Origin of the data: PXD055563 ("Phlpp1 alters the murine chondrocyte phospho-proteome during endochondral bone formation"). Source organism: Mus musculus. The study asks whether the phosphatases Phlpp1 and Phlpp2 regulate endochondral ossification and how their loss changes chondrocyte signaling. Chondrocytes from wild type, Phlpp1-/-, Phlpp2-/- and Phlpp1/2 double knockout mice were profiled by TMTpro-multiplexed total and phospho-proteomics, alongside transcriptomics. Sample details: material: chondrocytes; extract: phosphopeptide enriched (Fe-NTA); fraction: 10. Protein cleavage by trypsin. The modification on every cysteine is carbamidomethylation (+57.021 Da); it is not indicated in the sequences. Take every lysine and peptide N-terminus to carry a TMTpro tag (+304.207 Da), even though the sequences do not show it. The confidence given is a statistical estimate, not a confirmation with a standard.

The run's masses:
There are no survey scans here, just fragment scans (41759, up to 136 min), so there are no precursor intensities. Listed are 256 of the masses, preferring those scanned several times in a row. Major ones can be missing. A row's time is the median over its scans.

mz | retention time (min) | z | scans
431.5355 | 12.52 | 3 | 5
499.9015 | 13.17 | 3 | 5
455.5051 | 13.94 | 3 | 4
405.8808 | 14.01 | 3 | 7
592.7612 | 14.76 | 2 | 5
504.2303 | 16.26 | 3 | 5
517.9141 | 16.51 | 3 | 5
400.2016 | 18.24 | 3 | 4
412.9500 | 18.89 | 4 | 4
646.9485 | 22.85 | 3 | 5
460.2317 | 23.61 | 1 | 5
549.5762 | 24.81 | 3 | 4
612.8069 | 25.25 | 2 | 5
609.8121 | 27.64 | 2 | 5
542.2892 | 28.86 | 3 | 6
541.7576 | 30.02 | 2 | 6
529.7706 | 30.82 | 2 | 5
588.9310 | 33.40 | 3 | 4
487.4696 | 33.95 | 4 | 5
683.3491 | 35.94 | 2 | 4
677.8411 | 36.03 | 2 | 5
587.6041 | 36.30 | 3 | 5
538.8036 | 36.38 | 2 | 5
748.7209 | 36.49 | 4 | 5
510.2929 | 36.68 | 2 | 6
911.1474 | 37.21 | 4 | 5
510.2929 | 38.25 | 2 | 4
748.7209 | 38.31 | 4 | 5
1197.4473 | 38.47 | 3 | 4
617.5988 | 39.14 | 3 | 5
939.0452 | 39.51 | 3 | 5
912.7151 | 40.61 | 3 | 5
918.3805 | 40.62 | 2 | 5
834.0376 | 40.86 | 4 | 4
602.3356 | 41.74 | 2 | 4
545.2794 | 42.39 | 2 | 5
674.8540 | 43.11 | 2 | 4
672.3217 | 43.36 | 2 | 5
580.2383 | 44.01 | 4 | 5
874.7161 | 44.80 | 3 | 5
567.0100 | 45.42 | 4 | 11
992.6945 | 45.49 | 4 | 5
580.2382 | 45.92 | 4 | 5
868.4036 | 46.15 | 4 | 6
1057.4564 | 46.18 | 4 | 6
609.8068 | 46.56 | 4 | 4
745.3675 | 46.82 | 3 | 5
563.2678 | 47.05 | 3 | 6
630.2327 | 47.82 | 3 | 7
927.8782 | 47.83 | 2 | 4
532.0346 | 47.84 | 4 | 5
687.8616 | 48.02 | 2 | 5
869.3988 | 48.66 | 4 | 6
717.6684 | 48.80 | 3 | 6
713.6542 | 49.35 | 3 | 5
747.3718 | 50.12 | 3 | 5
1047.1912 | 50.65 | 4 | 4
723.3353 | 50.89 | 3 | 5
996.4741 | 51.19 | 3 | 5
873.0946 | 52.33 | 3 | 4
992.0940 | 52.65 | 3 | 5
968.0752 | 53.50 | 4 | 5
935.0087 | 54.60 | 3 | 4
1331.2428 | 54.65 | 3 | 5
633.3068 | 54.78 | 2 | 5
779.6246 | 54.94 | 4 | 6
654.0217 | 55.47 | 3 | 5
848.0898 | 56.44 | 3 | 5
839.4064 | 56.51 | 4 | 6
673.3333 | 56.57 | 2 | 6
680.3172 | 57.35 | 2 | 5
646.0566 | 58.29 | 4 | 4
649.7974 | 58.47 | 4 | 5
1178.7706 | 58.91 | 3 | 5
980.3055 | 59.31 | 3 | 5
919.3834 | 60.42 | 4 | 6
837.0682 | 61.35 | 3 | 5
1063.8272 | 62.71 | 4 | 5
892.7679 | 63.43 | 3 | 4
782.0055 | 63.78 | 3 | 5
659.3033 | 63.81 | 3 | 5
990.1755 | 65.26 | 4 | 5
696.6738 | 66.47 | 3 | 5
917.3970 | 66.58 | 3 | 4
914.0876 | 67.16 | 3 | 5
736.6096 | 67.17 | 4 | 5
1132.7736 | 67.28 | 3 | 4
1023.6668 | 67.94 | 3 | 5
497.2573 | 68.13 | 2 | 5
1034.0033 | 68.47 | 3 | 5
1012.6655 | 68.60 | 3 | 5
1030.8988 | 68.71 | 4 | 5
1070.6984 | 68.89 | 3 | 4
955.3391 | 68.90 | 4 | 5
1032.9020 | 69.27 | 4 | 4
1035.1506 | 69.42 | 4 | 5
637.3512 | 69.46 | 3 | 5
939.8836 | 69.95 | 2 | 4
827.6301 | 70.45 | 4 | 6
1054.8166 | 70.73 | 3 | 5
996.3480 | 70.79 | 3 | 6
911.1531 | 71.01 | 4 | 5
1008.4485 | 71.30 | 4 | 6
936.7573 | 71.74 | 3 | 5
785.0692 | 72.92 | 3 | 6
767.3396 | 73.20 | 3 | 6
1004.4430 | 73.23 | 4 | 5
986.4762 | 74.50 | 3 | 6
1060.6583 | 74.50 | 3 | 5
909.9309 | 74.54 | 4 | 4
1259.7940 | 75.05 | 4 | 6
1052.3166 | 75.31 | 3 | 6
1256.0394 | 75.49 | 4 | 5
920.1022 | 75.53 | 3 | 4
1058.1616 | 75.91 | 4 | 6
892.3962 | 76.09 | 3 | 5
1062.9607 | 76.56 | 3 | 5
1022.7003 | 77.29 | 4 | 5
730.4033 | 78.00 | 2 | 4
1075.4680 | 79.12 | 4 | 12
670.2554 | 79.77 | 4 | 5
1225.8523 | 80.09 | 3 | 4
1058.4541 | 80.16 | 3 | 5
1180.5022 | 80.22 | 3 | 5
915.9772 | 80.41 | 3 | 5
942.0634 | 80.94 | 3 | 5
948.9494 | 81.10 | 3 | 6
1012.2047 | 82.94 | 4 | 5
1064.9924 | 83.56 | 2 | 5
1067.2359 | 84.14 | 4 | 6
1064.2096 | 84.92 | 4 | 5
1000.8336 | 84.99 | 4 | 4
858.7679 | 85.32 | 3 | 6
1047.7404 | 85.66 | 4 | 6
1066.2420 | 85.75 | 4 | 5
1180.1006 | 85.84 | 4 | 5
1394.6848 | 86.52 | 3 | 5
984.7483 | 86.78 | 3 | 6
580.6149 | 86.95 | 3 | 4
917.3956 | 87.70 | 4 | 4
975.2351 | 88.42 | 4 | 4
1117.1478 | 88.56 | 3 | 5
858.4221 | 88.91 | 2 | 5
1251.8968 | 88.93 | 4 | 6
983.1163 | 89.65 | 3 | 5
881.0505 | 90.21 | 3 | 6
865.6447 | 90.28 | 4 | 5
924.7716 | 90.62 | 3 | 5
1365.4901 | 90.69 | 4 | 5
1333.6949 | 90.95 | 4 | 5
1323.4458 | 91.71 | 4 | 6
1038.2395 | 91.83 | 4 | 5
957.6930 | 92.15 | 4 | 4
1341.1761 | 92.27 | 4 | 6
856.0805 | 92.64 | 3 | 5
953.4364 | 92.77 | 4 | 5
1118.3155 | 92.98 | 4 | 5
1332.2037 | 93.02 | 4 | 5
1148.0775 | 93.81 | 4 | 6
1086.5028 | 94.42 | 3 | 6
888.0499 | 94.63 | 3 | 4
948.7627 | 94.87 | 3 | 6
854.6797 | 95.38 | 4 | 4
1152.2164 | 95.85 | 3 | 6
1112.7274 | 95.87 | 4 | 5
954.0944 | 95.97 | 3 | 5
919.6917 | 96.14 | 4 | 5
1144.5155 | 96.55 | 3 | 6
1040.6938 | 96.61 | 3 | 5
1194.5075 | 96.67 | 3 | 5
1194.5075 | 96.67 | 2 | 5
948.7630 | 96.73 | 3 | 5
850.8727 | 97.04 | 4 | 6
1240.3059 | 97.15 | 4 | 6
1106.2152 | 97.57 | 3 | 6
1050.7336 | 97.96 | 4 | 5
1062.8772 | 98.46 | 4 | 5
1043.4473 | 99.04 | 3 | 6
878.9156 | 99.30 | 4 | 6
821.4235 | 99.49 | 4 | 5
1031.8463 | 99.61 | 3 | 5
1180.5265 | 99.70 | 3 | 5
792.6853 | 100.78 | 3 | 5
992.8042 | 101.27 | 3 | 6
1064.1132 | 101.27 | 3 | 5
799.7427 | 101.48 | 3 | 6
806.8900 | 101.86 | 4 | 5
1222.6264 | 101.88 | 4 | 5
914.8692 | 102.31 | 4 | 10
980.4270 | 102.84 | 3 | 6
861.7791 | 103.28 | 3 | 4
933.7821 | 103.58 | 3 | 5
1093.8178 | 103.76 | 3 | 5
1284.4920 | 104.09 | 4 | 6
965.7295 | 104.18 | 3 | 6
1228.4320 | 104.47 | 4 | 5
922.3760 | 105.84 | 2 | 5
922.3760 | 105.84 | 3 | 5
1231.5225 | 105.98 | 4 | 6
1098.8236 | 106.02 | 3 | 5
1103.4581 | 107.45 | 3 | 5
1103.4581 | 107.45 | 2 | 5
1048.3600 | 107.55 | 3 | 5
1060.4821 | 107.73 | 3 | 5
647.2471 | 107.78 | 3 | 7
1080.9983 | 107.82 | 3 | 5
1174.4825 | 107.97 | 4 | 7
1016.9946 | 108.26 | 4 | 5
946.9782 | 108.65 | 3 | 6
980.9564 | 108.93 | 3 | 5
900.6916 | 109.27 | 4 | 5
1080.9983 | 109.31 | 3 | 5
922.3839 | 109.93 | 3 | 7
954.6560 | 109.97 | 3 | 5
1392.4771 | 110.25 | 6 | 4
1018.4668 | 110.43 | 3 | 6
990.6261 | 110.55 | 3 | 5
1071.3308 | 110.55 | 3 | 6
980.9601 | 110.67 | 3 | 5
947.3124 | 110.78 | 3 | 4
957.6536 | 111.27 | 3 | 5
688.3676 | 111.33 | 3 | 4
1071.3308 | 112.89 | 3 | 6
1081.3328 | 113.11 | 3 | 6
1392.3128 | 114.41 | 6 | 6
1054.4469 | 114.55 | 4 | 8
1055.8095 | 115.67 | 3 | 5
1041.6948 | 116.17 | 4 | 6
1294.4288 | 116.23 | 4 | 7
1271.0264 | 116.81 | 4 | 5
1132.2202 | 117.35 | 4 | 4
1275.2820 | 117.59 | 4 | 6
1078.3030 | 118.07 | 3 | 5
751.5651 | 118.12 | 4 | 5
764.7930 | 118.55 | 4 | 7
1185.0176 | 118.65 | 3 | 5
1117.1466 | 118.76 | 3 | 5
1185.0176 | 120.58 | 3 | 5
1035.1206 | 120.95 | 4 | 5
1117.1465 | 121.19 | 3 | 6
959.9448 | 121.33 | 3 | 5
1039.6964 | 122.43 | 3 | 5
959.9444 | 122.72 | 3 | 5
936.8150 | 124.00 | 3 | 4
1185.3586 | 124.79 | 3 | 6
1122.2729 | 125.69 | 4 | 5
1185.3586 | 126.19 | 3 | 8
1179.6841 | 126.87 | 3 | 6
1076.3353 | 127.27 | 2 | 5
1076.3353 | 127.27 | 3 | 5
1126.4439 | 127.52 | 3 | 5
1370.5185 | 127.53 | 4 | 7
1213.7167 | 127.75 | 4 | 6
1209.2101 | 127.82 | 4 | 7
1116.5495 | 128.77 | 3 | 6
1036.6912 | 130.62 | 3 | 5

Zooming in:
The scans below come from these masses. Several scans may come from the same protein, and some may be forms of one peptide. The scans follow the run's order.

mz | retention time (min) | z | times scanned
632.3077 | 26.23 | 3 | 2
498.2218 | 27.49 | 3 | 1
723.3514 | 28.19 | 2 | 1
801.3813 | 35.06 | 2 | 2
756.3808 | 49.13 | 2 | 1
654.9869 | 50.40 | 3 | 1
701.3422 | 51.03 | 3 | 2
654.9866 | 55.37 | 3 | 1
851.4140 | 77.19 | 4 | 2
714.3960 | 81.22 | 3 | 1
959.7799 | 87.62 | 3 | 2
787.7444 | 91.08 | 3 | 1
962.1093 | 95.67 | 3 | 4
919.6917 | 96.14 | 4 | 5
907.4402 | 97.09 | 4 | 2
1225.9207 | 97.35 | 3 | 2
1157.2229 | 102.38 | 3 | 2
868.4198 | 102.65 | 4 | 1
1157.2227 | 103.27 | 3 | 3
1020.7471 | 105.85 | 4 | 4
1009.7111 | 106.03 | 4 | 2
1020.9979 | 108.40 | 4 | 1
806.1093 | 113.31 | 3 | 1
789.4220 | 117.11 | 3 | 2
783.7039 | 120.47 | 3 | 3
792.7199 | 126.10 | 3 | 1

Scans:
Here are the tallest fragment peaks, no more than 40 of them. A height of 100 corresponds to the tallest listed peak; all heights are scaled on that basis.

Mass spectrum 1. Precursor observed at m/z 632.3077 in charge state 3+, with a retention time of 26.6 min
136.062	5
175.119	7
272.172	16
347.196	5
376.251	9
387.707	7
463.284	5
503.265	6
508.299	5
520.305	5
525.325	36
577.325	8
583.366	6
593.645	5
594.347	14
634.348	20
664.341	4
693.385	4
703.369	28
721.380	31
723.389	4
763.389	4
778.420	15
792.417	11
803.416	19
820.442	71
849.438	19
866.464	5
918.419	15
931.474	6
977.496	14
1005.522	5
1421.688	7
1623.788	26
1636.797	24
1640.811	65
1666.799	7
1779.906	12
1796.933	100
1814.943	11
Peak identities: y1 at 175.119 | y2 at 272.172 | y4 at 525.325 | y7 at 918.419 | b1 at 376.251 | b2 at 463.284 | b3 at 520.305 | b4 at 577.325 | b5 at 634.348 | b6 at 721.380 | b7 at 792.417 | b8 at 849.438 | b9 at 977.496 | y4-NH3 at 508.299 | y5-H3PO4 at 594.347 | y6-H3PO4 at 723.389 | y7-H3PO4 at 820.442 | y9-H3PO4 at 1005.522 | y9-H3PO4 2+ at 503.265 | y15-H3PO4 at 1421.688 | b6-H2O at 703.369 | b14-H3PO4 2+ at 763.389 | a6 at 693.385
Best hit: ASGGGSAGQPES[Phospho]PRPR (0.99)

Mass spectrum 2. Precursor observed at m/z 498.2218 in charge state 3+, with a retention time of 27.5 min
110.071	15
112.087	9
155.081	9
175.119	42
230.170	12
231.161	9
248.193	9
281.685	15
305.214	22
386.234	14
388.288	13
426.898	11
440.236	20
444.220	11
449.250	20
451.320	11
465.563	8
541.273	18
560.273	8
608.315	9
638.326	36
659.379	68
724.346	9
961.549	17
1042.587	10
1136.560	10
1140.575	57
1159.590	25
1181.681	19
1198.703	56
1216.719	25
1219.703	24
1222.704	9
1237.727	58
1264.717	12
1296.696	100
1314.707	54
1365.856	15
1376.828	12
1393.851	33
Peak identities: y1 at 175.119 | b1 2+ at 231.161 | y4-H3PO4 at 444.220 | y5-H3PO4 at 541.273 | y6-H3PO4 at 638.326 | b3-H3PO4 at 659.379 | prec-H3PO4 3+ at 465.563 | immonium R-NH3 at 112.087 | whole tag at 305.214
Best hit: RES[Phospho]PPS[Phospho]AER (0.99)

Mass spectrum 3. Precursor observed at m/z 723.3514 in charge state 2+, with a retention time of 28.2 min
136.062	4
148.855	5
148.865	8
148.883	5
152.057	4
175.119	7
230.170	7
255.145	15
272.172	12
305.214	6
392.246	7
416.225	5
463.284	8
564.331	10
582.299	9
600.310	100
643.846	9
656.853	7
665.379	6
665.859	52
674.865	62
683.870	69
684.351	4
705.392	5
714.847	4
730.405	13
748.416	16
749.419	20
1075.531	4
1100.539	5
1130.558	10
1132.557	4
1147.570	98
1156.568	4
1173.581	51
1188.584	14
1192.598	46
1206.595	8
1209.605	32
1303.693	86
Peak identities: y1 at 175.119 | y2 at 272.172 | y4 at 416.225 | y6 at 600.310 | b1 at 392.246 | b2 at 463.284 | b3 at 564.331 | b4 at 665.379 | y2-NH3 at 255.145 | y6-H2O at 582.299 | b5-H3PO4 at 748.416 | whole tag at 305.214
Best hit: SATTT[Phospho]PSGSPR (0.98)

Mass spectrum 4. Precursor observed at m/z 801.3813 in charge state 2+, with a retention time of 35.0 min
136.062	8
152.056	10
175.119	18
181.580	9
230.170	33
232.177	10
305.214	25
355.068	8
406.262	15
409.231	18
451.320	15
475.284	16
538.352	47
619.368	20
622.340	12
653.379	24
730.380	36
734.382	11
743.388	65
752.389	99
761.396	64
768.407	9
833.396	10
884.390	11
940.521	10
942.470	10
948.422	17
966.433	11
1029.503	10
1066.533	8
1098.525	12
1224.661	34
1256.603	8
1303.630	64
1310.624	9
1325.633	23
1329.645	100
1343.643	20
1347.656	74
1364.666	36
Peak identities: y1 at 451.320 | y2 at 538.352 | y3 at 653.379 | y4 at 768.407 | y6 at 942.470 | y7 at 1029.503 | b1 at 406.262 | y8-H3PO4 at 1098.525 | b2-H3PO4 at 475.284 | b7-H3PO4 at 966.433 | prec-H3PO4 2+ at 752.389 | whole tag at 305.214
Best hit: TS[Phospho]SSSDDSK (0.95)

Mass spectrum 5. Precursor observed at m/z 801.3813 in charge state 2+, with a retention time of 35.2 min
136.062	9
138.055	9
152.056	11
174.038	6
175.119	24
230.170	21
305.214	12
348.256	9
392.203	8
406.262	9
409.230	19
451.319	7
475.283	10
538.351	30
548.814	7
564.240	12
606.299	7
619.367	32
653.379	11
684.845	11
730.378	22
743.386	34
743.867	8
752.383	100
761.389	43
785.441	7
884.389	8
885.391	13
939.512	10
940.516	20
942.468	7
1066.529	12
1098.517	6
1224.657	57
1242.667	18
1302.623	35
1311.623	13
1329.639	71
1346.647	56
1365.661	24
The same precursor as scan 4 and at about the same time. The peaks in common include that scan's b1, y1, y2, y3 and y6.
Peak identities: y1 at 451.319 | y2 at 538.351 | y3 at 653.379 | y6 at 942.468 | b1 at 406.262 | y8-H3PO4 at 1098.517 | b2-H3PO4 at 475.283 | whole tag at 305.214
Best hit: TS[Phospho]SSSDDSK (0.70) or TSS[Phospho]SSDDSK (0.30)

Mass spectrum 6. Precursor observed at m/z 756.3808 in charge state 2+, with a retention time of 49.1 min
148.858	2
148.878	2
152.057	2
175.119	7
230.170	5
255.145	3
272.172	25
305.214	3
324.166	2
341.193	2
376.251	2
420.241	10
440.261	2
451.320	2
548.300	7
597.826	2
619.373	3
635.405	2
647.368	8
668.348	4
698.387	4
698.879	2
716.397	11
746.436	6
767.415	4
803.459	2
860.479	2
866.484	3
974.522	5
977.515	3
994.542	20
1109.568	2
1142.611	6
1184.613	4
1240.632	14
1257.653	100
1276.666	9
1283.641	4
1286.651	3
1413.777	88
Peak identities: y1 at 175.119 | y2 at 272.172 | b1 at 420.241 | b2 at 548.300 | b3 at 647.368 | b4 at 746.436 | b5 at 803.459 | b6 at 860.479 | b7 at 974.522 | y2-NH3 at 255.145 | y3-H3PO4 at 341.193 | y4-H3PO4 at 440.261 | y7-H3PO4 at 668.348 | y8-H3PO4 at 767.415 | y9-H3PO4 at 866.484 | y10-H3PO4 at 994.542 | b9-H3PO4 at 1142.611 | a3 at 619.373 | whole tag at 305.214
Best hit: DQVVGGNVS[Phospho]PR (0.99)

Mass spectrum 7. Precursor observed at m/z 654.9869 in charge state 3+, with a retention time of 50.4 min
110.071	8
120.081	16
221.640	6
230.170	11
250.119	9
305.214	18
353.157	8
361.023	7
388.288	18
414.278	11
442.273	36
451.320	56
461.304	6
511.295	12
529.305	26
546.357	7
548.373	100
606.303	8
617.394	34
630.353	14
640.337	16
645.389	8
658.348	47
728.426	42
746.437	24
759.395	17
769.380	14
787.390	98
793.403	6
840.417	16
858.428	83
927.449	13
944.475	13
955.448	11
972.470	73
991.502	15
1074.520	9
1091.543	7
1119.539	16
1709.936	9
Peak identities: y1 at 451.320 | y2 at 548.373 | b1 at 442.273 | b1 2+ at 221.640 | b2 at 529.305 | b3 at 658.348 | b4 at 787.390 | b5 at 858.428 | b6 at 972.470 | b7 at 1119.539 | y3-H3PO4 at 617.394 | y4-H3PO4 at 746.437 | b2-H2O at 511.295 | b3-H2O at 640.337 | b4-H2O at 769.380 | b5-H2O at 840.417 | b6-NH3 at 955.448 | a1 at 414.278 | a3 at 630.353 | a4 at 759.395 | a6 at 944.475 | a7 at 1091.543 | immonium H at 110.071 | immonium F at 120.081 | whole tag at 305.214
Best hit: HSEEANFES[Phospho]PK (0.99)

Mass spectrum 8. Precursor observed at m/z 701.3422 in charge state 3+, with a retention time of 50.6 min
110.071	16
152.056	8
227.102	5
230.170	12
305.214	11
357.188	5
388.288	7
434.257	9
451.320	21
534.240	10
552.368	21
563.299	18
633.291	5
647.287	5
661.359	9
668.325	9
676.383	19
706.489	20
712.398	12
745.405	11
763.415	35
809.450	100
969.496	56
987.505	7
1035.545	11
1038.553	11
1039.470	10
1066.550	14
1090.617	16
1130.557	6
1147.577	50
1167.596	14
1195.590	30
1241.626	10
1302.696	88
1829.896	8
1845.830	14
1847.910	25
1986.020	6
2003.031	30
Peak identities: y1 at 451.320 | y2 at 552.368 | y3 at 712.398 | y4 at 809.450 | y6 at 1035.545 | b1 at 434.257 | b2 at 563.299 | b3 at 676.383 | b4 at 763.415 | b6 2+ at 534.240 | b8 2+ at 647.287 | y8-H3PO4 at 1241.626 | b4-H2O at 745.405 | b6-H3PO4 at 969.496 | b7-H3PO4 at 1066.550 | b8-H3PO4 at 1195.590 | internal-PE at 227.102 | immonium H at 110.071 | whole tag at 305.214
Best hit: EELSHS[Phospho]PEPCTK (0.98)

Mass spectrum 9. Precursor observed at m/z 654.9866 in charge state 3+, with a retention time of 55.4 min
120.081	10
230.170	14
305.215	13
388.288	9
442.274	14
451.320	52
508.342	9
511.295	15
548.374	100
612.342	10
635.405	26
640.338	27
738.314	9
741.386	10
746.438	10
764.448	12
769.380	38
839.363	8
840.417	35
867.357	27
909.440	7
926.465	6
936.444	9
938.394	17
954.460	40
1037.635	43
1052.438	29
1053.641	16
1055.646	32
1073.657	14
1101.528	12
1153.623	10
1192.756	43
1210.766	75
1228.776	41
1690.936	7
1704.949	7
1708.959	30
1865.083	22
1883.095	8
Same precursor as scan 7, but 5 min later. A modification may sit on another residue here, which would move the fragments between the two sites. The peaks in common include scan 7's b1, y1 and y2.
Peak identities: y1 at 451.320 | y2 at 548.374 | y3 at 635.405 | y4 at 764.448 | b1 at 442.274 | b3 at 738.314 | b4 at 867.357 | b5 at 938.394 | b6 at 1052.438 | y4-H2O at 746.438 | b2-H3PO4 at 511.295 | b3-H3PO4 at 640.338 | b4-H3PO4 at 769.380 | b5-H3PO4 at 840.417 | b6-H3PO4 at 954.460 | b7-H3PO4 at 1101.528 | a4 at 839.363 | immonium F at 120.081 | whole tag at 305.215
Best hit: HS[Phospho]EEANFESPK (0.99)

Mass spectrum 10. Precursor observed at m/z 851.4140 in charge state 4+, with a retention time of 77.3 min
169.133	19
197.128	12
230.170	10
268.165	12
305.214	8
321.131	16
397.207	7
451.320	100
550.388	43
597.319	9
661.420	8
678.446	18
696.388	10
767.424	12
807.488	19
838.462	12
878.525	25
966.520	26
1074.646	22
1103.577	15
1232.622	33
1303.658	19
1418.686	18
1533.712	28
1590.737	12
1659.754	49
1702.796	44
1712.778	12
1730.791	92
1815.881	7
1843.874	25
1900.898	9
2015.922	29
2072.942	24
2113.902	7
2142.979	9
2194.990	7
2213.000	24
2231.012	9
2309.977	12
Peak identities: y1 at 451.320 | y2 at 550.388 | y3 at 678.446 | y4 at 807.488 | y5 at 878.525 | y7 at 1074.646 | b2 at 597.319 | b3 at 696.388 | b4 at 767.424 | b5 at 838.462 | b6 at 966.520 | b7 at 1103.577 | b8 at 1232.622 | b9 at 1303.658 | b10 at 1418.686 | b11 at 1533.712 | b12 at 1590.737 | b17 at 2113.902 | y3-NH3 at 661.420 | b13-H3PO4 at 1659.754 | b14-H3PO4 at 1730.791 | b15-H3PO4 at 1843.874 | b16-H3PO4 at 1900.898 | b17-H3PO4 at 2015.922 | b18-H3PO4 at 2072.942 | b20-H3PO4 at 2231.012 | internal-PV-CO at 169.133 | internal-PV at 197.128 | internal-PVA at 268.165 | internal-PVAE at 397.207 | whole tag at 305.214
Best hit: YEVAAQHEADDGS[Phospho]ALGDGASPVAEQVK (0.70) or YEVAAQHEADDGSALGDGAS[Phospho]PVAEQVK (0.30)

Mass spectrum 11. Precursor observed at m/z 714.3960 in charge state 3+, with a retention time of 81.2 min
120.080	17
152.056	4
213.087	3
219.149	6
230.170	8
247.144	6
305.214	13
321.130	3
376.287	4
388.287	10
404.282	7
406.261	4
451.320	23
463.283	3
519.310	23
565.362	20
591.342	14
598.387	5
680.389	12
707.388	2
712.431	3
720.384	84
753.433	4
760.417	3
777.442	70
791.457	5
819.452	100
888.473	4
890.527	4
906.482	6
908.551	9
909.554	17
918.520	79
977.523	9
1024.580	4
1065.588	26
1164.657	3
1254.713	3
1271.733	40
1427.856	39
Peak identities: y1 at 451.320 | y2 at 565.362 | y3 at 680.389 | y4 at 777.442 | y5 at 906.482 | y6 at 977.523 | b1 at 406.261 | b2 at 463.283 | b3 at 591.342 | b4 at 720.384 | b5 at 819.452 | b6 at 918.520 | b7 at 1065.588 | b8 at 1164.657 | y4-NH3 at 760.417 | y5-H2O at 888.473 | a5 at 791.457 | a6 at 890.527 | internal-PD at 213.087 | internal-VF-CO at 219.149 | internal-VF at 247.144 | immonium F at 120.080 | whole tag at 305.214
Best hit: TGQEVVFVAEPDNK (0.99)

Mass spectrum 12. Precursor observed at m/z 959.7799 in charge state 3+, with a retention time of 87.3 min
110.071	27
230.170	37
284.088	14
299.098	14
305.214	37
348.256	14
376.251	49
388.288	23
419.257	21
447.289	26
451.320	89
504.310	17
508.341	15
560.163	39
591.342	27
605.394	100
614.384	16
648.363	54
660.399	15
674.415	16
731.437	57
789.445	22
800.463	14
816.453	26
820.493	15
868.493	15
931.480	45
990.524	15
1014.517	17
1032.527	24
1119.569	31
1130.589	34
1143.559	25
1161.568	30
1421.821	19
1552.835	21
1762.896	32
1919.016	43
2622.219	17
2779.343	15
Peak identities: y1 at 451.320 | y2 at 508.341 | y3 at 605.394 | b1 at 376.251 | b2 at 447.289 | b3 at 504.310 | b4 at 591.342 | b5 at 648.363 | b7 at 816.453 | b8 at 931.480 | b9 at 1032.527 | b10 at 1161.568 | y4-H3PO4 at 674.415 | y5-H3PO4 at 731.437 | y6-H3PO4 at 868.493 | y8-H3PO4 at 1130.589 | b9-H2O at 1014.517 | b10-H2O at 1143.559 | a1 at 348.256 | immonium H at 110.071 | whole tag at 305.214
Best hit: AAGSGPADTEMEEVFDHGS[Phospho]PGK (0.99)

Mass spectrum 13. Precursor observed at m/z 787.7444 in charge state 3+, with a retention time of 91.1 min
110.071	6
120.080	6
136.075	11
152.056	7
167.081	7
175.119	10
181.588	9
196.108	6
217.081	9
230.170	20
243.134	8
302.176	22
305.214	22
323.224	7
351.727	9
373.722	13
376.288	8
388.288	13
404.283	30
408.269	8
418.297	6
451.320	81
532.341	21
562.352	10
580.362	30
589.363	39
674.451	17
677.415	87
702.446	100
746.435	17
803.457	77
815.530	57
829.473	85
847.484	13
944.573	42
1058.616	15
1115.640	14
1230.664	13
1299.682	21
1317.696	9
Peak identities: y1 at 451.320 | y2 at 580.362 | y3 at 677.415 | b1 at 404.283 | b2 at 532.341 | b3 at 589.363 | b4 at 702.446 | b5 at 815.530 | b6 at 944.573 | b7 at 1058.616 | b8 at 1115.640 | b9 at 1230.664 | b10 at 1317.696 | y2-H2O at 562.352 | y4-H3PO4 at 746.435 | y4-H3PO4 2+ at 373.722 | y5-H3PO4 at 847.484 | b10-H2O at 1299.682 | a1 at 376.288 | a4 at 674.451 | internal-LE at 243.134 | whole tag at 305.214
Best hit: VQGLLENGDSVTS[Phospho]PEK (0.99)

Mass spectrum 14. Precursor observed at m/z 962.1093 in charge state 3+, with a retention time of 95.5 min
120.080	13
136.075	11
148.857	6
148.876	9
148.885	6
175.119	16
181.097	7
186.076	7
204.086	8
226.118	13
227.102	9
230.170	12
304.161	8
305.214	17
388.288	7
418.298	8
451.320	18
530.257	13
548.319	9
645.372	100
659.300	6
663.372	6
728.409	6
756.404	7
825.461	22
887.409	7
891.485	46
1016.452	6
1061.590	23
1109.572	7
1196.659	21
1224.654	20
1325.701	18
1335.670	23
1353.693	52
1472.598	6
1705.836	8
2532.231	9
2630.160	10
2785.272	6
Peak identities: y1 at 175.119 | y4 at 548.319 | y5 at 645.372 | b3 at 663.372 | b5 at 891.485 | b7 at 1061.590 | b8 at 1224.654 | b9 at 1353.693 | y6-H3PO4 at 728.409 | y7-H3PO4 at 825.461 | b13-H2O at 1705.836 | a8 at 1196.659 | a9 at 1325.701 | internal-EP at 227.102 | immonium Y at 136.075 | whole tag at 305.214
Best hit: RSDLDLGYEPEGSAS[Phospho]PT[Phospho]PPYLR (0.65) or RSDLDLGYEPEGS[Phospho]ASPT[Phospho]PPYLR (0.25)

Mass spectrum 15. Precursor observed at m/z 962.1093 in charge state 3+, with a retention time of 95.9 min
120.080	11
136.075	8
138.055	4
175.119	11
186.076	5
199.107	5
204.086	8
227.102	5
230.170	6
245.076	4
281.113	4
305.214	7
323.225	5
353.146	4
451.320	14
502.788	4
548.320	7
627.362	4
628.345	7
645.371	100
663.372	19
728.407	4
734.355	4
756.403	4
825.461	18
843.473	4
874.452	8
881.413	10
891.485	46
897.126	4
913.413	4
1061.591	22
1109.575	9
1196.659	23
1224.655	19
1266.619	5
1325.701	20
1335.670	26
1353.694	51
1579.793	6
Peak identities: y1 at 175.119 | y4 at 548.320 | y5 at 645.371 | b3 at 663.372 | b5 at 891.485 | b6 2+ at 502.788 | b7 at 1061.591 | b8 at 1224.655 | b9 at 1353.694 | b11 at 1579.793 | y5-NH3 at 628.345 | y6-H3PO4 at 728.407 | y7-H3PO4 at 825.461 | b5-NH3 at 874.452 | a8 at 1196.659 | a9 at 1325.701 | internal-EP-CO at 199.107 | internal-EP at 227.102 | immonium Y at 136.075 | whole tag at 305.214
Best hit: RSDLDLGYEPEGSAS[Phospho]PT[Phospho]PPYLR (0.45) or RSDLDLGYEPEGS[Phospho]AS[Phospho]PTPPYLR (0.40) or RSDLDLGYEPEGS[Phospho]ASPT[Phospho]PPYLR (0.10)

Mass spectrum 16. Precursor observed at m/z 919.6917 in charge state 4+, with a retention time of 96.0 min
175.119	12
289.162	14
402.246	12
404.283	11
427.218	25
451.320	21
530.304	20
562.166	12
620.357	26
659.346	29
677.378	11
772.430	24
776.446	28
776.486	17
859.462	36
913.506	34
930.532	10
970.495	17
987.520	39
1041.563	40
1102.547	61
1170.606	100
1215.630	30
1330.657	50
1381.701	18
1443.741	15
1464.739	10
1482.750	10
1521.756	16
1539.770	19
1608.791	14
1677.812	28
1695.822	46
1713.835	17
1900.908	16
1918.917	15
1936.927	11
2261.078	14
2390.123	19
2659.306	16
Peak identities: y1 at 175.119 | y2 at 289.162 | y3 at 402.246 | y4 at 530.304 | y5 at 659.346 | y6 at 772.430 | y7 at 859.462 | y8 at 987.520 | y9 at 1102.547 | y10 at 1215.630 | y11 at 1330.657 | y12 at 1443.741 | b1 at 404.283 | b3 at 620.357 | b4 at 677.378 | b5 at 776.446 | b6 at 913.506 | b7 at 1041.563 | b8 at 1170.606 | b10 at 1381.701 | y8-NH3 at 970.495 | b11-H3PO4 at 1464.739 | b12-H3PO4 at 1521.756 | b13-H3PO4 at 1608.791 | b14-H3PO4 at 1695.822 | b17-H3PO4 at 1936.927 | internal-PTLD at 427.218
Best hit: VTN[Deamidated]GVHQEPNT[Phospho]GSSPGSPTLDIDQSIEQLNR (0.90)

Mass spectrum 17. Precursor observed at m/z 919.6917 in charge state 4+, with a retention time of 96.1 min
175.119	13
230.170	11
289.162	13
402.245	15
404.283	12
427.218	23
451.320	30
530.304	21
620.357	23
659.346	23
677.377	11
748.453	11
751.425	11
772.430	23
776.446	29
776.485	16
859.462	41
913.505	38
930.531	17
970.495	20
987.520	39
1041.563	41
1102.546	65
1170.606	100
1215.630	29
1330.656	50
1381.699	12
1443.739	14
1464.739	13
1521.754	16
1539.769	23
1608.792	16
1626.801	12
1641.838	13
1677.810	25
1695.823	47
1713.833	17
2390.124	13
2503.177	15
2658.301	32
Same precursor as scan 16 and at about the same time. Shared peaks include scan 16's y5, y6, y7, y8, y9, y10, y11 and y12.
Peak identities: y1 at 175.119 | y2 at 289.162 | y3 at 402.245 | y4 at 530.304 | y5 at 659.346 | y6 at 772.430 | y7 at 859.462 | y8 at 987.520 | y9 at 1102.546 | y10 at 1215.630 | y11 at 1330.656 | y12 at 1443.739 | y14 at 1641.838 | b1 at 404.283 | b3 at 620.357 | b4 at 677.377 | b5 at 776.446 | b6 at 913.505 | b7 at 1041.563 | b8 at 1170.606 | b10 at 1381.699 | y8-NH3 at 970.495 | b11-H3PO4 at 1464.739 | b12-H3PO4 at 1521.754 | b13-H3PO4 at 1608.792 | b14-H3PO4 at 1695.823 | a5 at 748.453 | internal-PTLD at 427.218
Best hit: VTN[Deamidated]GVHQEPNT[Phospho]GSSPGSPTLDIDQSIEQLNR (0.90)

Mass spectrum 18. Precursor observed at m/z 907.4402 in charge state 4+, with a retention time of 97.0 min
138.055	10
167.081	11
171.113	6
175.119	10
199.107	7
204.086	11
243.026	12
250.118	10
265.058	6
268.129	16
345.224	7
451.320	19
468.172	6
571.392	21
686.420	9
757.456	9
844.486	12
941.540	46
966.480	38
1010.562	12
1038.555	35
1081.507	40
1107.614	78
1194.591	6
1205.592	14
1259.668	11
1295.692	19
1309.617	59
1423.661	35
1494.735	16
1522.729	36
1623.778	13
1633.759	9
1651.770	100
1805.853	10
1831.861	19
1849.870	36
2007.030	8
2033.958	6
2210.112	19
Peak identities: y1 at 175.119 | y3 at 345.224 | y5 at 571.392 | y6 at 686.420 | y7 at 757.456 | y8 at 844.486 | y9 at 941.540 | b6 at 966.480 | b7 at 1081.507 | b8 at 1194.591 | y10-H2O at 1010.562 | y11-H2O at 1107.614 | y13-H2O at 1295.692 | y20-H3PO4 at 2007.030 | b13-NH3 at 1633.759
Best hit: RDTSSN[Deamidated]DINGGVEPT[Phospho]PSTVSTPSPSADLLGLR isolated at M+1 (0.70) or RDTSSNDINGGVEPTPSTVSTPS[Phospho]PSADLLGLR isolated at M+2 (0.15)

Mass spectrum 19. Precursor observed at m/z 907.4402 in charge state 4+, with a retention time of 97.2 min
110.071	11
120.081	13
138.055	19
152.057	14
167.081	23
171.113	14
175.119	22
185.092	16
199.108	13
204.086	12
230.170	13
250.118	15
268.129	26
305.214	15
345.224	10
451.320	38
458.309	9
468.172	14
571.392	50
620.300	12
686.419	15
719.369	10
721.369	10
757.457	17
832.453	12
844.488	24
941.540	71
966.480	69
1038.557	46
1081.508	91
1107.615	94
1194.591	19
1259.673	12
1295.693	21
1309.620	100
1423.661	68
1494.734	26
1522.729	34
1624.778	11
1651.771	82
Peak identities: y1 at 175.119 | y3 at 345.224 | y4 at 458.309 | y5 at 571.392 | y6 at 686.419 | y7 at 757.457 | y8 at 844.488 | y9 at 941.540 | y11-H3PO4 at 1107.615 | y13-H3PO4 at 1295.693 | whole tag at 305.214
Best hit: RDTSSNDINGGVEPTPSTVSTPS[Phospho]PSADLLGLR isolated at M+2 (0.85)

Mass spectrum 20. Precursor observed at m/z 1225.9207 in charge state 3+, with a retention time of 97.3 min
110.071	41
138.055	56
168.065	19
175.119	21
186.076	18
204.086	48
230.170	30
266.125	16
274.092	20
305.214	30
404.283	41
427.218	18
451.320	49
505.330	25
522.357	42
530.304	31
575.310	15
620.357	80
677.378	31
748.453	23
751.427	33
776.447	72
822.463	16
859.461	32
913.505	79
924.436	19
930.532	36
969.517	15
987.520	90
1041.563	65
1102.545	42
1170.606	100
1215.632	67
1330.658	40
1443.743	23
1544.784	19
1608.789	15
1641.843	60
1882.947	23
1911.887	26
The same neutral mass as scan 16, in a different charge state. Shared peaks include scan 16's y1, y4, y7, y8, y9, y10, y11 and y12.
Peak identities: y1 at 175.119 | y4 at 530.304 | y7 at 859.461 | y8 at 987.520 | y9 at 1102.545 | y10 at 1215.632 | y11 at 1330.658 | y12 at 1443.743 | y13 at 1544.784 | y14 at 1641.843 | y17 at 1882.947 | b1 at 404.283 | b2 at 505.330 | b3 at 620.357 | b4 at 677.378 | b5 at 776.447 | b6 at 913.505 | b7 at 1041.563 | b8 at 1170.606 | y8-H2O at 969.517 | b13-H3PO4 at 1608.789 | a5 at 748.453 | internal-HQ at 266.125 | internal-PTLD at 427.218 | immonium H at 110.071 | whole tag at 305.214
Best hit: VTN[Deamidated]GVHQEPNT[Phospho]GSSPGSPTLDIDQSIEQLNR (0.90)

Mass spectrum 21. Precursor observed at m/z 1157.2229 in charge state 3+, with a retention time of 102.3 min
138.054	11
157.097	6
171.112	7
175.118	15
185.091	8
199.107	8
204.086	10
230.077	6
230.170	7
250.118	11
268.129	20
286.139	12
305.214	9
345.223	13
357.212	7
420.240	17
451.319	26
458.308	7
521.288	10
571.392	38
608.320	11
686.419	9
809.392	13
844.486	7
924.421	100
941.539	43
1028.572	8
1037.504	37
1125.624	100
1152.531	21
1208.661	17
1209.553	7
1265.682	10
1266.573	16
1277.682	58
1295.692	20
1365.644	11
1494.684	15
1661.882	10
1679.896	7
Peak identities: y1 at 175.118 | y3 at 345.223 | y4 at 458.308 | y5 at 571.392 | y6 at 686.419 | y8 at 844.486 | y9 at 941.539 | y10 at 1028.572 | y11 at 1125.624 | b1 at 420.240 | b2 at 521.288 | b3 at 608.320 | b5 at 809.392 | b6 at 924.421 | b7 at 1037.504 | b8 at 1152.531 | b9 at 1209.553 | b10 at 1266.573 | b11 at 1365.644 | b12 at 1494.684 | y12-H2O at 1208.661 | y13-H2O at 1295.692 | y17-H3PO4 at 1679.896 | internal-GV at 157.097 | internal-LG at 171.112 | internal-PS at 185.091 | internal-PT at 199.107 | internal-ND at 230.077 | internal-IN[Deamidated]G at 286.139 | whole tag at 305.214
Best hit: DTSSNDIN[Deamidated]GGVEPTPS[Phospho]TVSTPSPSADLLGLR (0.90)

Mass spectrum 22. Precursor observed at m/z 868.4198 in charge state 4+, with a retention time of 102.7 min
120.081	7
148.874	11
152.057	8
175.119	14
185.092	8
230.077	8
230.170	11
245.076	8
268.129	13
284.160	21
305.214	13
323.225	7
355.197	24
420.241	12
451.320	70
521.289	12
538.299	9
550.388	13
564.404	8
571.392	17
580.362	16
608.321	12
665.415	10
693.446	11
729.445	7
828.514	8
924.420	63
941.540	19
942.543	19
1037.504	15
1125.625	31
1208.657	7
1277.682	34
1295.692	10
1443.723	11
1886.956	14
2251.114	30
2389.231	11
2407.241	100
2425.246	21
Peak identities: y1 at 175.119 | y5 at 571.392 | y9 at 941.540 | y11 at 1125.625 | b1 at 420.241 | b2 at 521.289 | b3 at 608.321 | b6 at 924.420 | b7 at 1037.504 | y12-H2O at 1208.657 | y13-H2O at 1295.692 | internal-N[Deamidated]GG at 230.077 | whole tag at 305.214 | y9 iso1 at 942.543
Best hit: DTSSNDIN[Deamidated]GGVEPT[Phospho]PSTVSTPSPSADLLGLR isolated at M+1 (0.70) or DTSSNDINGGVEPTPSTVST[Phospho]PSPSADLLGLR isolated at M+2 (0.15)

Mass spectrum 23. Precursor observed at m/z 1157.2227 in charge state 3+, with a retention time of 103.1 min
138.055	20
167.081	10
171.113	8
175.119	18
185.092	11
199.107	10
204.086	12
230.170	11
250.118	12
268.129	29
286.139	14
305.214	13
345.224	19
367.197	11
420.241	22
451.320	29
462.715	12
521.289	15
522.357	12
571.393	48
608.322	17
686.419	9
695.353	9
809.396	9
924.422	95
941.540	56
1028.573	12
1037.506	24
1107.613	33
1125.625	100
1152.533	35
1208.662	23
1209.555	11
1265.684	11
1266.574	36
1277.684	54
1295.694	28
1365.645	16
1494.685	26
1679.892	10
The same precursor as scan 21. The peaks in common include scan 21's b12, y1, y3, y5, y6, y9, y10 and y11.
Peak identities: y1 at 175.119 | y3 at 345.224 | y5 at 571.393 | y6 at 686.419 | y9 at 941.540 | y10 at 1028.573 | y11 at 1125.625 | b1 at 420.241 | b2 at 521.289 | b3 at 608.322 | b4 at 695.353 | b5 at 809.396 | b6 at 924.422 | b7 at 1037.506 | b8 at 1152.533 | b9 at 1209.555 | b10 at 1266.574 | b11 at 1365.645 | b12 at 1494.685 | y11-H2O at 1107.613 | y12-H2O at 1208.662 | y13-H2O at 1295.694 | y17-H3PO4 at 1679.892 | internal-PS-H2O at 167.081 | internal-LG at 171.113 | internal-PS at 185.092 | internal-PT at 199.107 | internal-IN[Deamidated]G at 286.139 | whole tag at 305.214
Best hit: DTSSNDIN[Deamidated]GGVEPTPS[Phospho]TVSTPSPSADLLGLR (0.90)

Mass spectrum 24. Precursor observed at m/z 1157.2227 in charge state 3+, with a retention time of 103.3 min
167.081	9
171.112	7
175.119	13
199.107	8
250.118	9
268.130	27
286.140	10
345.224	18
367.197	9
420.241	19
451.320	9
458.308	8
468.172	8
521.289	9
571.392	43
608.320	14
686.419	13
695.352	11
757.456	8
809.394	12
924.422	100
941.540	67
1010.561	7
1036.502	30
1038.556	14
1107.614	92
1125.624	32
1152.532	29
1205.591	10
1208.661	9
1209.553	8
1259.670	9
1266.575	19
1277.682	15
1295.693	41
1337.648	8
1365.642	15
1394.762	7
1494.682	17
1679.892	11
The same precursor as scan 23 and at about the same time. A modification may sit on another residue here, which would move the fragments between the two sites. The peaks in common include scan 23's b11, b12, y1, y3, y5, y6, y9 and y11.
Peak identities: y1 at 175.119 | y3 at 345.224 | y4 at 458.308 | y5 at 571.392 | y6 at 686.419 | y7 at 757.456 | y9 at 941.540 | y11 at 1125.624 | b1 at 420.241 | b2 at 521.289 | b3 at 608.320 | b4 at 695.352 | b5 at 809.394 | b6 at 924.422 | b8 at 1152.532 | b9 at 1209.553 | b10 at 1266.575 | b11 at 1365.642 | b12 at 1494.682 | y10-H2O at 1010.561 | y11-H2O at 1107.614 | y12-H2O at 1208.661 | y13-H2O at 1295.693 | y14-H2O at 1394.762 | y17-H2O at 1679.892 | a11 at 1337.648 | internal-LG at 171.112 | internal-TP at 199.107 | internal-IN[Deamidated]G at 286.140
Best hit: DTSSNDIN[Deamidated]GGVEPT[Phospho]PSTVSTPSPSADLLGLR (0.90)

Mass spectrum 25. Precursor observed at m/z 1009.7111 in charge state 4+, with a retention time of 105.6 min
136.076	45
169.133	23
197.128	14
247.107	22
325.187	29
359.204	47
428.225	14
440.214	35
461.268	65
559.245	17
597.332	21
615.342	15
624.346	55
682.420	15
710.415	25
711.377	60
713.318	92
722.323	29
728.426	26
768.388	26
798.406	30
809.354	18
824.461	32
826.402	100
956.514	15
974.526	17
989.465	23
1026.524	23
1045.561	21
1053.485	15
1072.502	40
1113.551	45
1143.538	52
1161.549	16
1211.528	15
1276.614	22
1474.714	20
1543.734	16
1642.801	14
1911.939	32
Peak identities: y3 at 359.204 | y6 at 722.323 | y7 at 809.354 | y11 at 1211.528 | b2 at 559.245 | b4 at 713.318 | b5 at 826.402 | b6 at 989.465 | b8 at 1161.549 | y4-H3PO4 at 428.225 | y6-H3PO4 at 624.346 | y7-H3PO4 at 711.377 | y8-H3PO4 at 824.461 | y10-H3PO4 at 1026.524 | y11-H3PO4 at 1113.551 | y12-H3PO4 at 1276.614 | y14-H3PO4 at 1474.714 | b2-H3PO4 at 461.268 | b4-H3PO4 at 615.342 | b5-H3PO4 at 728.426 | b7-H2O at 1072.502 | b8-H2O at 1143.538 | a5 at 798.406 | internal-PV-CO at 169.133 | internal-PV at 197.128 | internal-PVQ at 325.187 | internal-PVQD at 440.214 | immonium Y at 136.076
Best hit: SS[Phospho]PGLYTAPVQDSLQPTAVS[Phospho]PTYSSDISPVS[Phospho]PSR (0.55) or SS[Phospho]PGLYTAPVQDS[Phospho]LQPTAVSPTYSSDISPVS[Phospho]PSR (0.15) or SS[Phospho]PGLYT[Phospho]APVQDSLQPTAVSPTYSSDISPVS[Phospho]PSR (0.10) or SS[Phospho]PGLYTAPVQDSLQPT[Phospho]AVSPTYSSDISPVS[Phospho]PSR (0.05)

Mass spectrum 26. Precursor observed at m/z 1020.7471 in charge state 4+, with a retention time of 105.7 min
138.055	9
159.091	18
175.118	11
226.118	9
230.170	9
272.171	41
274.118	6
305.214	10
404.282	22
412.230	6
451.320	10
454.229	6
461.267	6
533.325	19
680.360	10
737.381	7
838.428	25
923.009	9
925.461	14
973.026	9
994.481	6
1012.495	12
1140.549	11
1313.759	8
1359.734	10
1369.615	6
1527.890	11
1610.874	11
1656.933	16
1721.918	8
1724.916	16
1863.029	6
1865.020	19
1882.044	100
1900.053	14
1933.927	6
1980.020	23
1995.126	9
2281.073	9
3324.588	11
Peak identities: y1 at 175.118 | y2 at 272.171 | y14 at 1980.020 | b1 at 404.282 | b2 at 533.325 | b3 at 680.360 | b4 at 737.381 | b5 at 838.428 | b6 at 925.461 | b7 at 1012.495 | b8 at 1140.549 | b10 at 1369.615 | y4-H3PO4 at 412.230 | y9-H3PO4 at 1313.759 | y11-H3PO4 at 1527.890 | y12-H3PO4 at 1656.933 | y14-H3PO4 at 1882.044 | y15-H3PO4 at 1995.126 | b7-H2O at 994.481 | internal-PQ at 226.118 | internal-SW at 274.118 | immonium W at 159.091 | whole tag at 305.214
Best hit: VEM[Oxidation]GTSSQNDVDMSWIPQETLNQINKAS[Phospho]PR (0.99)

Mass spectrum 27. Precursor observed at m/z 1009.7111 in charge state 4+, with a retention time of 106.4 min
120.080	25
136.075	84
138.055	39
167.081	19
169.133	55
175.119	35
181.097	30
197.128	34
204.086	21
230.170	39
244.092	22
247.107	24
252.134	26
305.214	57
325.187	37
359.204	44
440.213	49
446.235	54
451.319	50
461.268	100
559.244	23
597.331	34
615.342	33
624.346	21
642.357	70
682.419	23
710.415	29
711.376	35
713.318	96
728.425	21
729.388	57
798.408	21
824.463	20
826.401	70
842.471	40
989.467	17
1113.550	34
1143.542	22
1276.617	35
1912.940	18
Peak identities: y1 at 175.119 | y3 at 359.204 | y4 at 446.235 | y6 at 642.357 | y7 at 729.388 | y8 at 842.471 | b2 at 559.244 | b4 at 713.318 | b5 at 826.401 | b6 at 989.467 | y6-H2O at 624.346 | y7-H2O at 711.376 | y8-H2O at 824.463 | y11-H3PO4 at 1113.550 | y12-H3PO4 at 1276.617 | b2-H3PO4 at 461.268 | b4-H3PO4 at 615.342 | b5-H3PO4 at 728.425 | b8-H2O at 1143.542 | a5 at 798.408 | internal-PV-CO at 169.133 | internal-PV at 197.128 | internal-QD at 244.092 | internal-PVQ at 325.187 | internal-PVQD at 440.213 | immonium Y at 136.075 | whole tag at 305.214
Best hit: SS[Phospho]PGLYTAPVQDSLQPTAVS[Phospho]PTYS[Phospho]SDISPVSPSR (0.30) or SS[Phospho]PGLYT[Phospho]APVQDSLQPTAVSPTYS[Phospho]SDISPVSPSR (0.25) or SS[Phospho]PGLYT[Phospho]APVQDSLQPTAVSPTYSS[Phospho]DISPVSPSR (0.15) or SS[Phospho]PGLYTAPVQDS[Phospho]LQPTAVSPTYS[Phospho]SDISPVSPSR (0.05)

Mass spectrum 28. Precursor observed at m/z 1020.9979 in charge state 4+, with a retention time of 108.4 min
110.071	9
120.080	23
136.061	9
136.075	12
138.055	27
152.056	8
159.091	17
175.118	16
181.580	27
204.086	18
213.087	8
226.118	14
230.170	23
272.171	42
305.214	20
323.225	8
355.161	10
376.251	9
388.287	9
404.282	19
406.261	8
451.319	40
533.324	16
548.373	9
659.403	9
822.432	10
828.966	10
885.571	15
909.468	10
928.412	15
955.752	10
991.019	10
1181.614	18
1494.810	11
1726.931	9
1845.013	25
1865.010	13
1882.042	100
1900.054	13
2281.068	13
Peak identities: y1 at 175.118 | y2 at 272.171 | b1 at 404.282 | b2 at 533.324 | b5 at 822.432 | b6 at 909.468 | y12-H3PO4 2+ at 828.966 | y14-H3PO4 at 1882.042 | internal-PQE at 355.161 | immonium W at 159.091 | whole tag at 305.214
Best hit: VEMGTSSQNDVDM[Oxidation]SWIPQETLNQINKAS[Phospho]PR isolated at M+1 (0.80)

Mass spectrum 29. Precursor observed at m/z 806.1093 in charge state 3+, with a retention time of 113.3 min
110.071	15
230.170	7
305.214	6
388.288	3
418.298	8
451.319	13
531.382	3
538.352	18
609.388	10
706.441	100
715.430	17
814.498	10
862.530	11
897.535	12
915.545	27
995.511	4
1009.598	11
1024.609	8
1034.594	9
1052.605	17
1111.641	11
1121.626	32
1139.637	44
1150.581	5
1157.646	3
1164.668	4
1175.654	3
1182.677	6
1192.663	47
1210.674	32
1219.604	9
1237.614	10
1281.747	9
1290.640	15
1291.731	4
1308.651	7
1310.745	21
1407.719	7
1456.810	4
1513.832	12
Peak identities: y1 at 451.319 | y2 at 538.352 | y3 at 609.388 | y4 at 706.441 | y6 at 862.530 | y7 at 1009.598 | b1 at 418.298 | b2 at 531.382 | b7 at 1150.581 | b8 at 1237.614 | b9 at 1308.651 | b10 at 1407.719 | b4-H3PO4 at 715.430 | b5-H3PO4 at 814.498 | b6-H3PO4 at 915.545 | b6-H2O at 995.511 | b7-H3PO4 at 1052.605 | b8-H3PO4 at 1139.637 | b8-H2O at 1219.604 | b9-H3PO4 at 1210.674 | b9-H2O at 1290.640 | b11-H3PO4 at 1456.810 | b12-H3PO4 at 1513.832 | immonium H at 110.071 | whole tag at 305.214
Best hit: ILS[Phospho]DVTHSAVFGVPASK (0.99)

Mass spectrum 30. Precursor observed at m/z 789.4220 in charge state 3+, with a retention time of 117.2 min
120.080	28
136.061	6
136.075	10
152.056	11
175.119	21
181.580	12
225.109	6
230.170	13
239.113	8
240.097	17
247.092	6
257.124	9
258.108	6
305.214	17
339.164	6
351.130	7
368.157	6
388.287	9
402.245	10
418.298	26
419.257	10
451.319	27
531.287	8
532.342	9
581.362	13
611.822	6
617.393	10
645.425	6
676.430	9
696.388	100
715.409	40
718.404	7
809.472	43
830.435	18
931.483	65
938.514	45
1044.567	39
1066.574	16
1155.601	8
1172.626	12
Peak identities: y1 at 175.119 | y3 at 402.245 | y4 at 531.287 | y6 at 715.409 | y7 at 830.435 | y8 at 931.483 | y9 at 1044.567 | y10 at 1172.626 | b1 at 418.298 | b2 at 581.362 | b3 at 696.388 | b4 at 809.472 | b5 at 938.514 | b6 at 1066.574 | y10-NH3 at 1155.601 | internal-EQ-H2O at 240.097 | internal-QQ at 257.124 | internal-EQ at 258.108 | immonium Y at 136.075 | whole tag at 305.214
Best hit: LYDIEQQQITDALENIR (0.99)

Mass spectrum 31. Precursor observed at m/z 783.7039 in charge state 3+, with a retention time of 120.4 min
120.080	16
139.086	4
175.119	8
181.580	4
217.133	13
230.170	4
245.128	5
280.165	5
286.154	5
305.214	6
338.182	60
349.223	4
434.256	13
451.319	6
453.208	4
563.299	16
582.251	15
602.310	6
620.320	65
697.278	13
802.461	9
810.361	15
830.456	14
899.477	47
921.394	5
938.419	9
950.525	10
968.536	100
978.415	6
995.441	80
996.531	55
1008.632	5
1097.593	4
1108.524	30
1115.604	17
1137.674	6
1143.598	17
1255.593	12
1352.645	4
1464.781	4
Peak identities: y1 at 175.119 | y2 at 338.182 | y3 at 453.208 | y4 at 582.251 | y5 at 697.278 | y6 at 810.361 | y7 at 938.419 | y8 at 995.441 | y9 at 1108.524 | y10 at 1255.593 | y11 at 1352.645 | b1 at 434.256 | b2 at 563.299 | b3 at 620.320 | b5 at 830.456 | y7-NH3 at 921.394 | y8-NH3 at 978.415 | b3-H2O at 602.310 | b6-H3PO4 at 899.477 | b7-H3PO4 at 996.531 | b8-H3PO4 at 1143.598 | a5 at 802.461 | internal-PF-CO at 217.133 | internal-PF at 245.128 | immonium F at 120.080 | whole tag at 305.214
Best hit: EEGPLS[Phospho]PFLGQLDEDYR (0.99)

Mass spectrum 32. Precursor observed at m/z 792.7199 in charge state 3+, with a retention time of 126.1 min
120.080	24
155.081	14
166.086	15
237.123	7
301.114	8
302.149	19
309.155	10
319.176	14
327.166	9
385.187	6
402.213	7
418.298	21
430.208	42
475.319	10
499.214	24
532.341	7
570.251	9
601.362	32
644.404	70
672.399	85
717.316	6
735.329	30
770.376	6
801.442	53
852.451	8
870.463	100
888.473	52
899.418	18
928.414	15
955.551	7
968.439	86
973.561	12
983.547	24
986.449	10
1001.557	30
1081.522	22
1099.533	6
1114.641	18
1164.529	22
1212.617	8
Peak identities: y1 at 166.086 | y2 at 237.123 | y7 at 735.329 | y11 at 1164.529 | b1 at 418.298 | b2 at 475.319 | b3 at 532.341 | b5 at 770.376 | b6 at 899.418 | b7 at 986.449 | b8 at 1099.533 | b9 at 1212.617 | y7-H2O at 717.316 | b4-H3PO4 at 601.362 | b5-H3PO4 at 672.399 | b6-H3PO4 at 801.442 | b7-H3PO4 at 888.473 | b7-H2O at 968.439 | b8-H3PO4 at 1001.557 | b8-H2O at 1081.522 | b9-H3PO4 at 1114.641 | internal-PG at 155.081 | internal-QGD at 301.114 | internal-PGF at 302.149 | internal-QPT-H2O at 309.155 | internal-QPT at 327.166 | internal-PGFQ at 430.208 | internal-PTQGD at 499.214 | internal-PTQGDA at 570.251 | immonium F at 120.080
Best hit: LGGS[Phospho]AESLIPGFQPTQGDAF (0.99)

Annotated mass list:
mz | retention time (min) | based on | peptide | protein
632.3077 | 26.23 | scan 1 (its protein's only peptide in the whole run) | ASGGGSAGQPES[Phospho]PRPR | Rnf217 (rests on one peptide)
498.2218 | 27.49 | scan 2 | RES[Phospho]PPS[Phospho]AER | Tns3
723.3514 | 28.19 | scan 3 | SATTT[Phospho]PSGSPR | Aak1
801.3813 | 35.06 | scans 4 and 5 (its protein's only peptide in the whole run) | TS[Phospho]SSSDDSK | Zdhhc5 (rests on one peptide)
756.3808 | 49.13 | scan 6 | DQVVGGNVS[Phospho]PR | Znf318
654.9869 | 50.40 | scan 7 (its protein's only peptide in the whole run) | HSEEANFES[Phospho]PK | Polr1f (rests on one peptide)
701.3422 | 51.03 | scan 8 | EELSHS[Phospho]PEPCTK | Kdm5c
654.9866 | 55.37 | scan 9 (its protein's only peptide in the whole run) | HS[Phospho]EEANFESPK | Polr1f (rests on one peptide)
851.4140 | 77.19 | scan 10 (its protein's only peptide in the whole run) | YEVAAQHEADDGS[Phospho]ALGDGASPVAEQVK (site uncertain) | Slc7a7 (rests on one peptide)
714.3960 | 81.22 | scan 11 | TGQEVVFVAEPDNK | Rpn2
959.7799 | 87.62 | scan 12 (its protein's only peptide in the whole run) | AAGSGPADTEMEEVFDHGS[Phospho]PGK | Smarca5 (rests on one peptide)
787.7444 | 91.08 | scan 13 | VQGLLENGDSVTS[Phospho]PEK | Kdm5c
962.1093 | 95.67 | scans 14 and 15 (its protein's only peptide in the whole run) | RSDLDLGYEPEGSAS[Phospho]PT[Phospho]PPYLR (site uncertain) | Axin1 (rests on one peptide)
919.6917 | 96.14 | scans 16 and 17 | VTN[Deamidated]GVHQEPNT[Phospho]GSSPGSPTLDIDQSIEQLNR | Tns3
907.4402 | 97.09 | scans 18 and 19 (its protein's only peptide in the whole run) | RDTSSNDINGGVEPTPSTVSTPS[Phospho]PSADLLGLR isolated at M+2 | Ap2a1 (rests on one peptide)
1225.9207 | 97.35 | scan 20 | VTN[Deamidated]GVHQEPNT[Phospho]GSSPGSPTLDIDQSIEQLNR | Tns3
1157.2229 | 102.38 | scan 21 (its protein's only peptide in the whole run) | DTSSNDIN[Deamidated]GGVEPTPS[Phospho]TVSTPSPSADLLGLR | Ap2a1 (rests on one peptide)
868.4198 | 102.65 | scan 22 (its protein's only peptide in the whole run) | DTSSNDIN[Deamidated]GGVEPT[Phospho]PSTVSTPSPSADLLGLR isolated at M+1 (modification uncertain) | Ap2a1 (rests on one peptide)
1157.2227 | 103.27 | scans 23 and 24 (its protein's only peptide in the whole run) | DTSSNDIN[Deamidated]GGVEPTPS[Phospho]TVSTPSPSADLLGLR | Ap2a1 (rests on one peptide)
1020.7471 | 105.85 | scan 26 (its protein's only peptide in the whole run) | VEM[Oxidation]GTSSQNDVDMSWIPQETLNQINKAS[Phospho]PR | Ssr1 (rests on one peptide)
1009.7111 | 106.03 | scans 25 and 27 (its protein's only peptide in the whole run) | SS[Phospho]PGLYTAPVQDSLQPTAVS[Phospho]PTYSSDISPVS[Phospho]PSR (site uncertain) | Synpo (rests on one peptide)
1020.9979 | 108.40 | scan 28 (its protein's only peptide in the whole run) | VEMGTSSQNDVDM[Oxidation]SWIPQETLNQINKAS[Phospho]PR isolated at M+1 (uncertain) | Ssr1, if the peptide is right (rests on one peptide)
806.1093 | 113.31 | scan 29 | ILS[Phospho]DVTHSAVFGVPASK | Aak1
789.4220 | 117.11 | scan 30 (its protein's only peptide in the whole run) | LYDIEQQQITDALENIR | Cryl1 (rests on one peptide)
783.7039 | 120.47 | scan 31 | EEGPLS[Phospho]PFLGQLDEDYR | Znf318
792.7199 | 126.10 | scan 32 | LGGS[Phospho]AESLIPGFQPTQGDAF | Aak1

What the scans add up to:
- Scans 2, 16, 17 and 20: 2 peptides of Tensin-3 (Tns3, Q5SSZ5). These scans cover residues 674-704 and 932-940 of its 1440 residues.
- Scans 3, 29 and 32: 3 peptides of AP2-associated protein kinase 1 (Aak1, Q3UHJ0). These scans cover residues 633-649, 668-678 and 726-745 of its 959 residues.
- Scans 6 and 31: 2 peptides of Zinc finger protein 318 (Znf318, Q99PP2). These scans cover residues 241-257 and 2198-2208 of its 2237 residues.
- Scans 8 and 13: 2 peptides of Lysine-specific demethylase 5C (Kdm5c, P41230). These scans cover residues 296-307 and 1341-1356 of its 1554 residues.
- Scans 18, 19, 21, 22, 23 and 24: 2 peptides of AP-2 complex subunit alpha-1 (Ap2a1, P17426). These scans cover residues 633-664 of its 977 residues.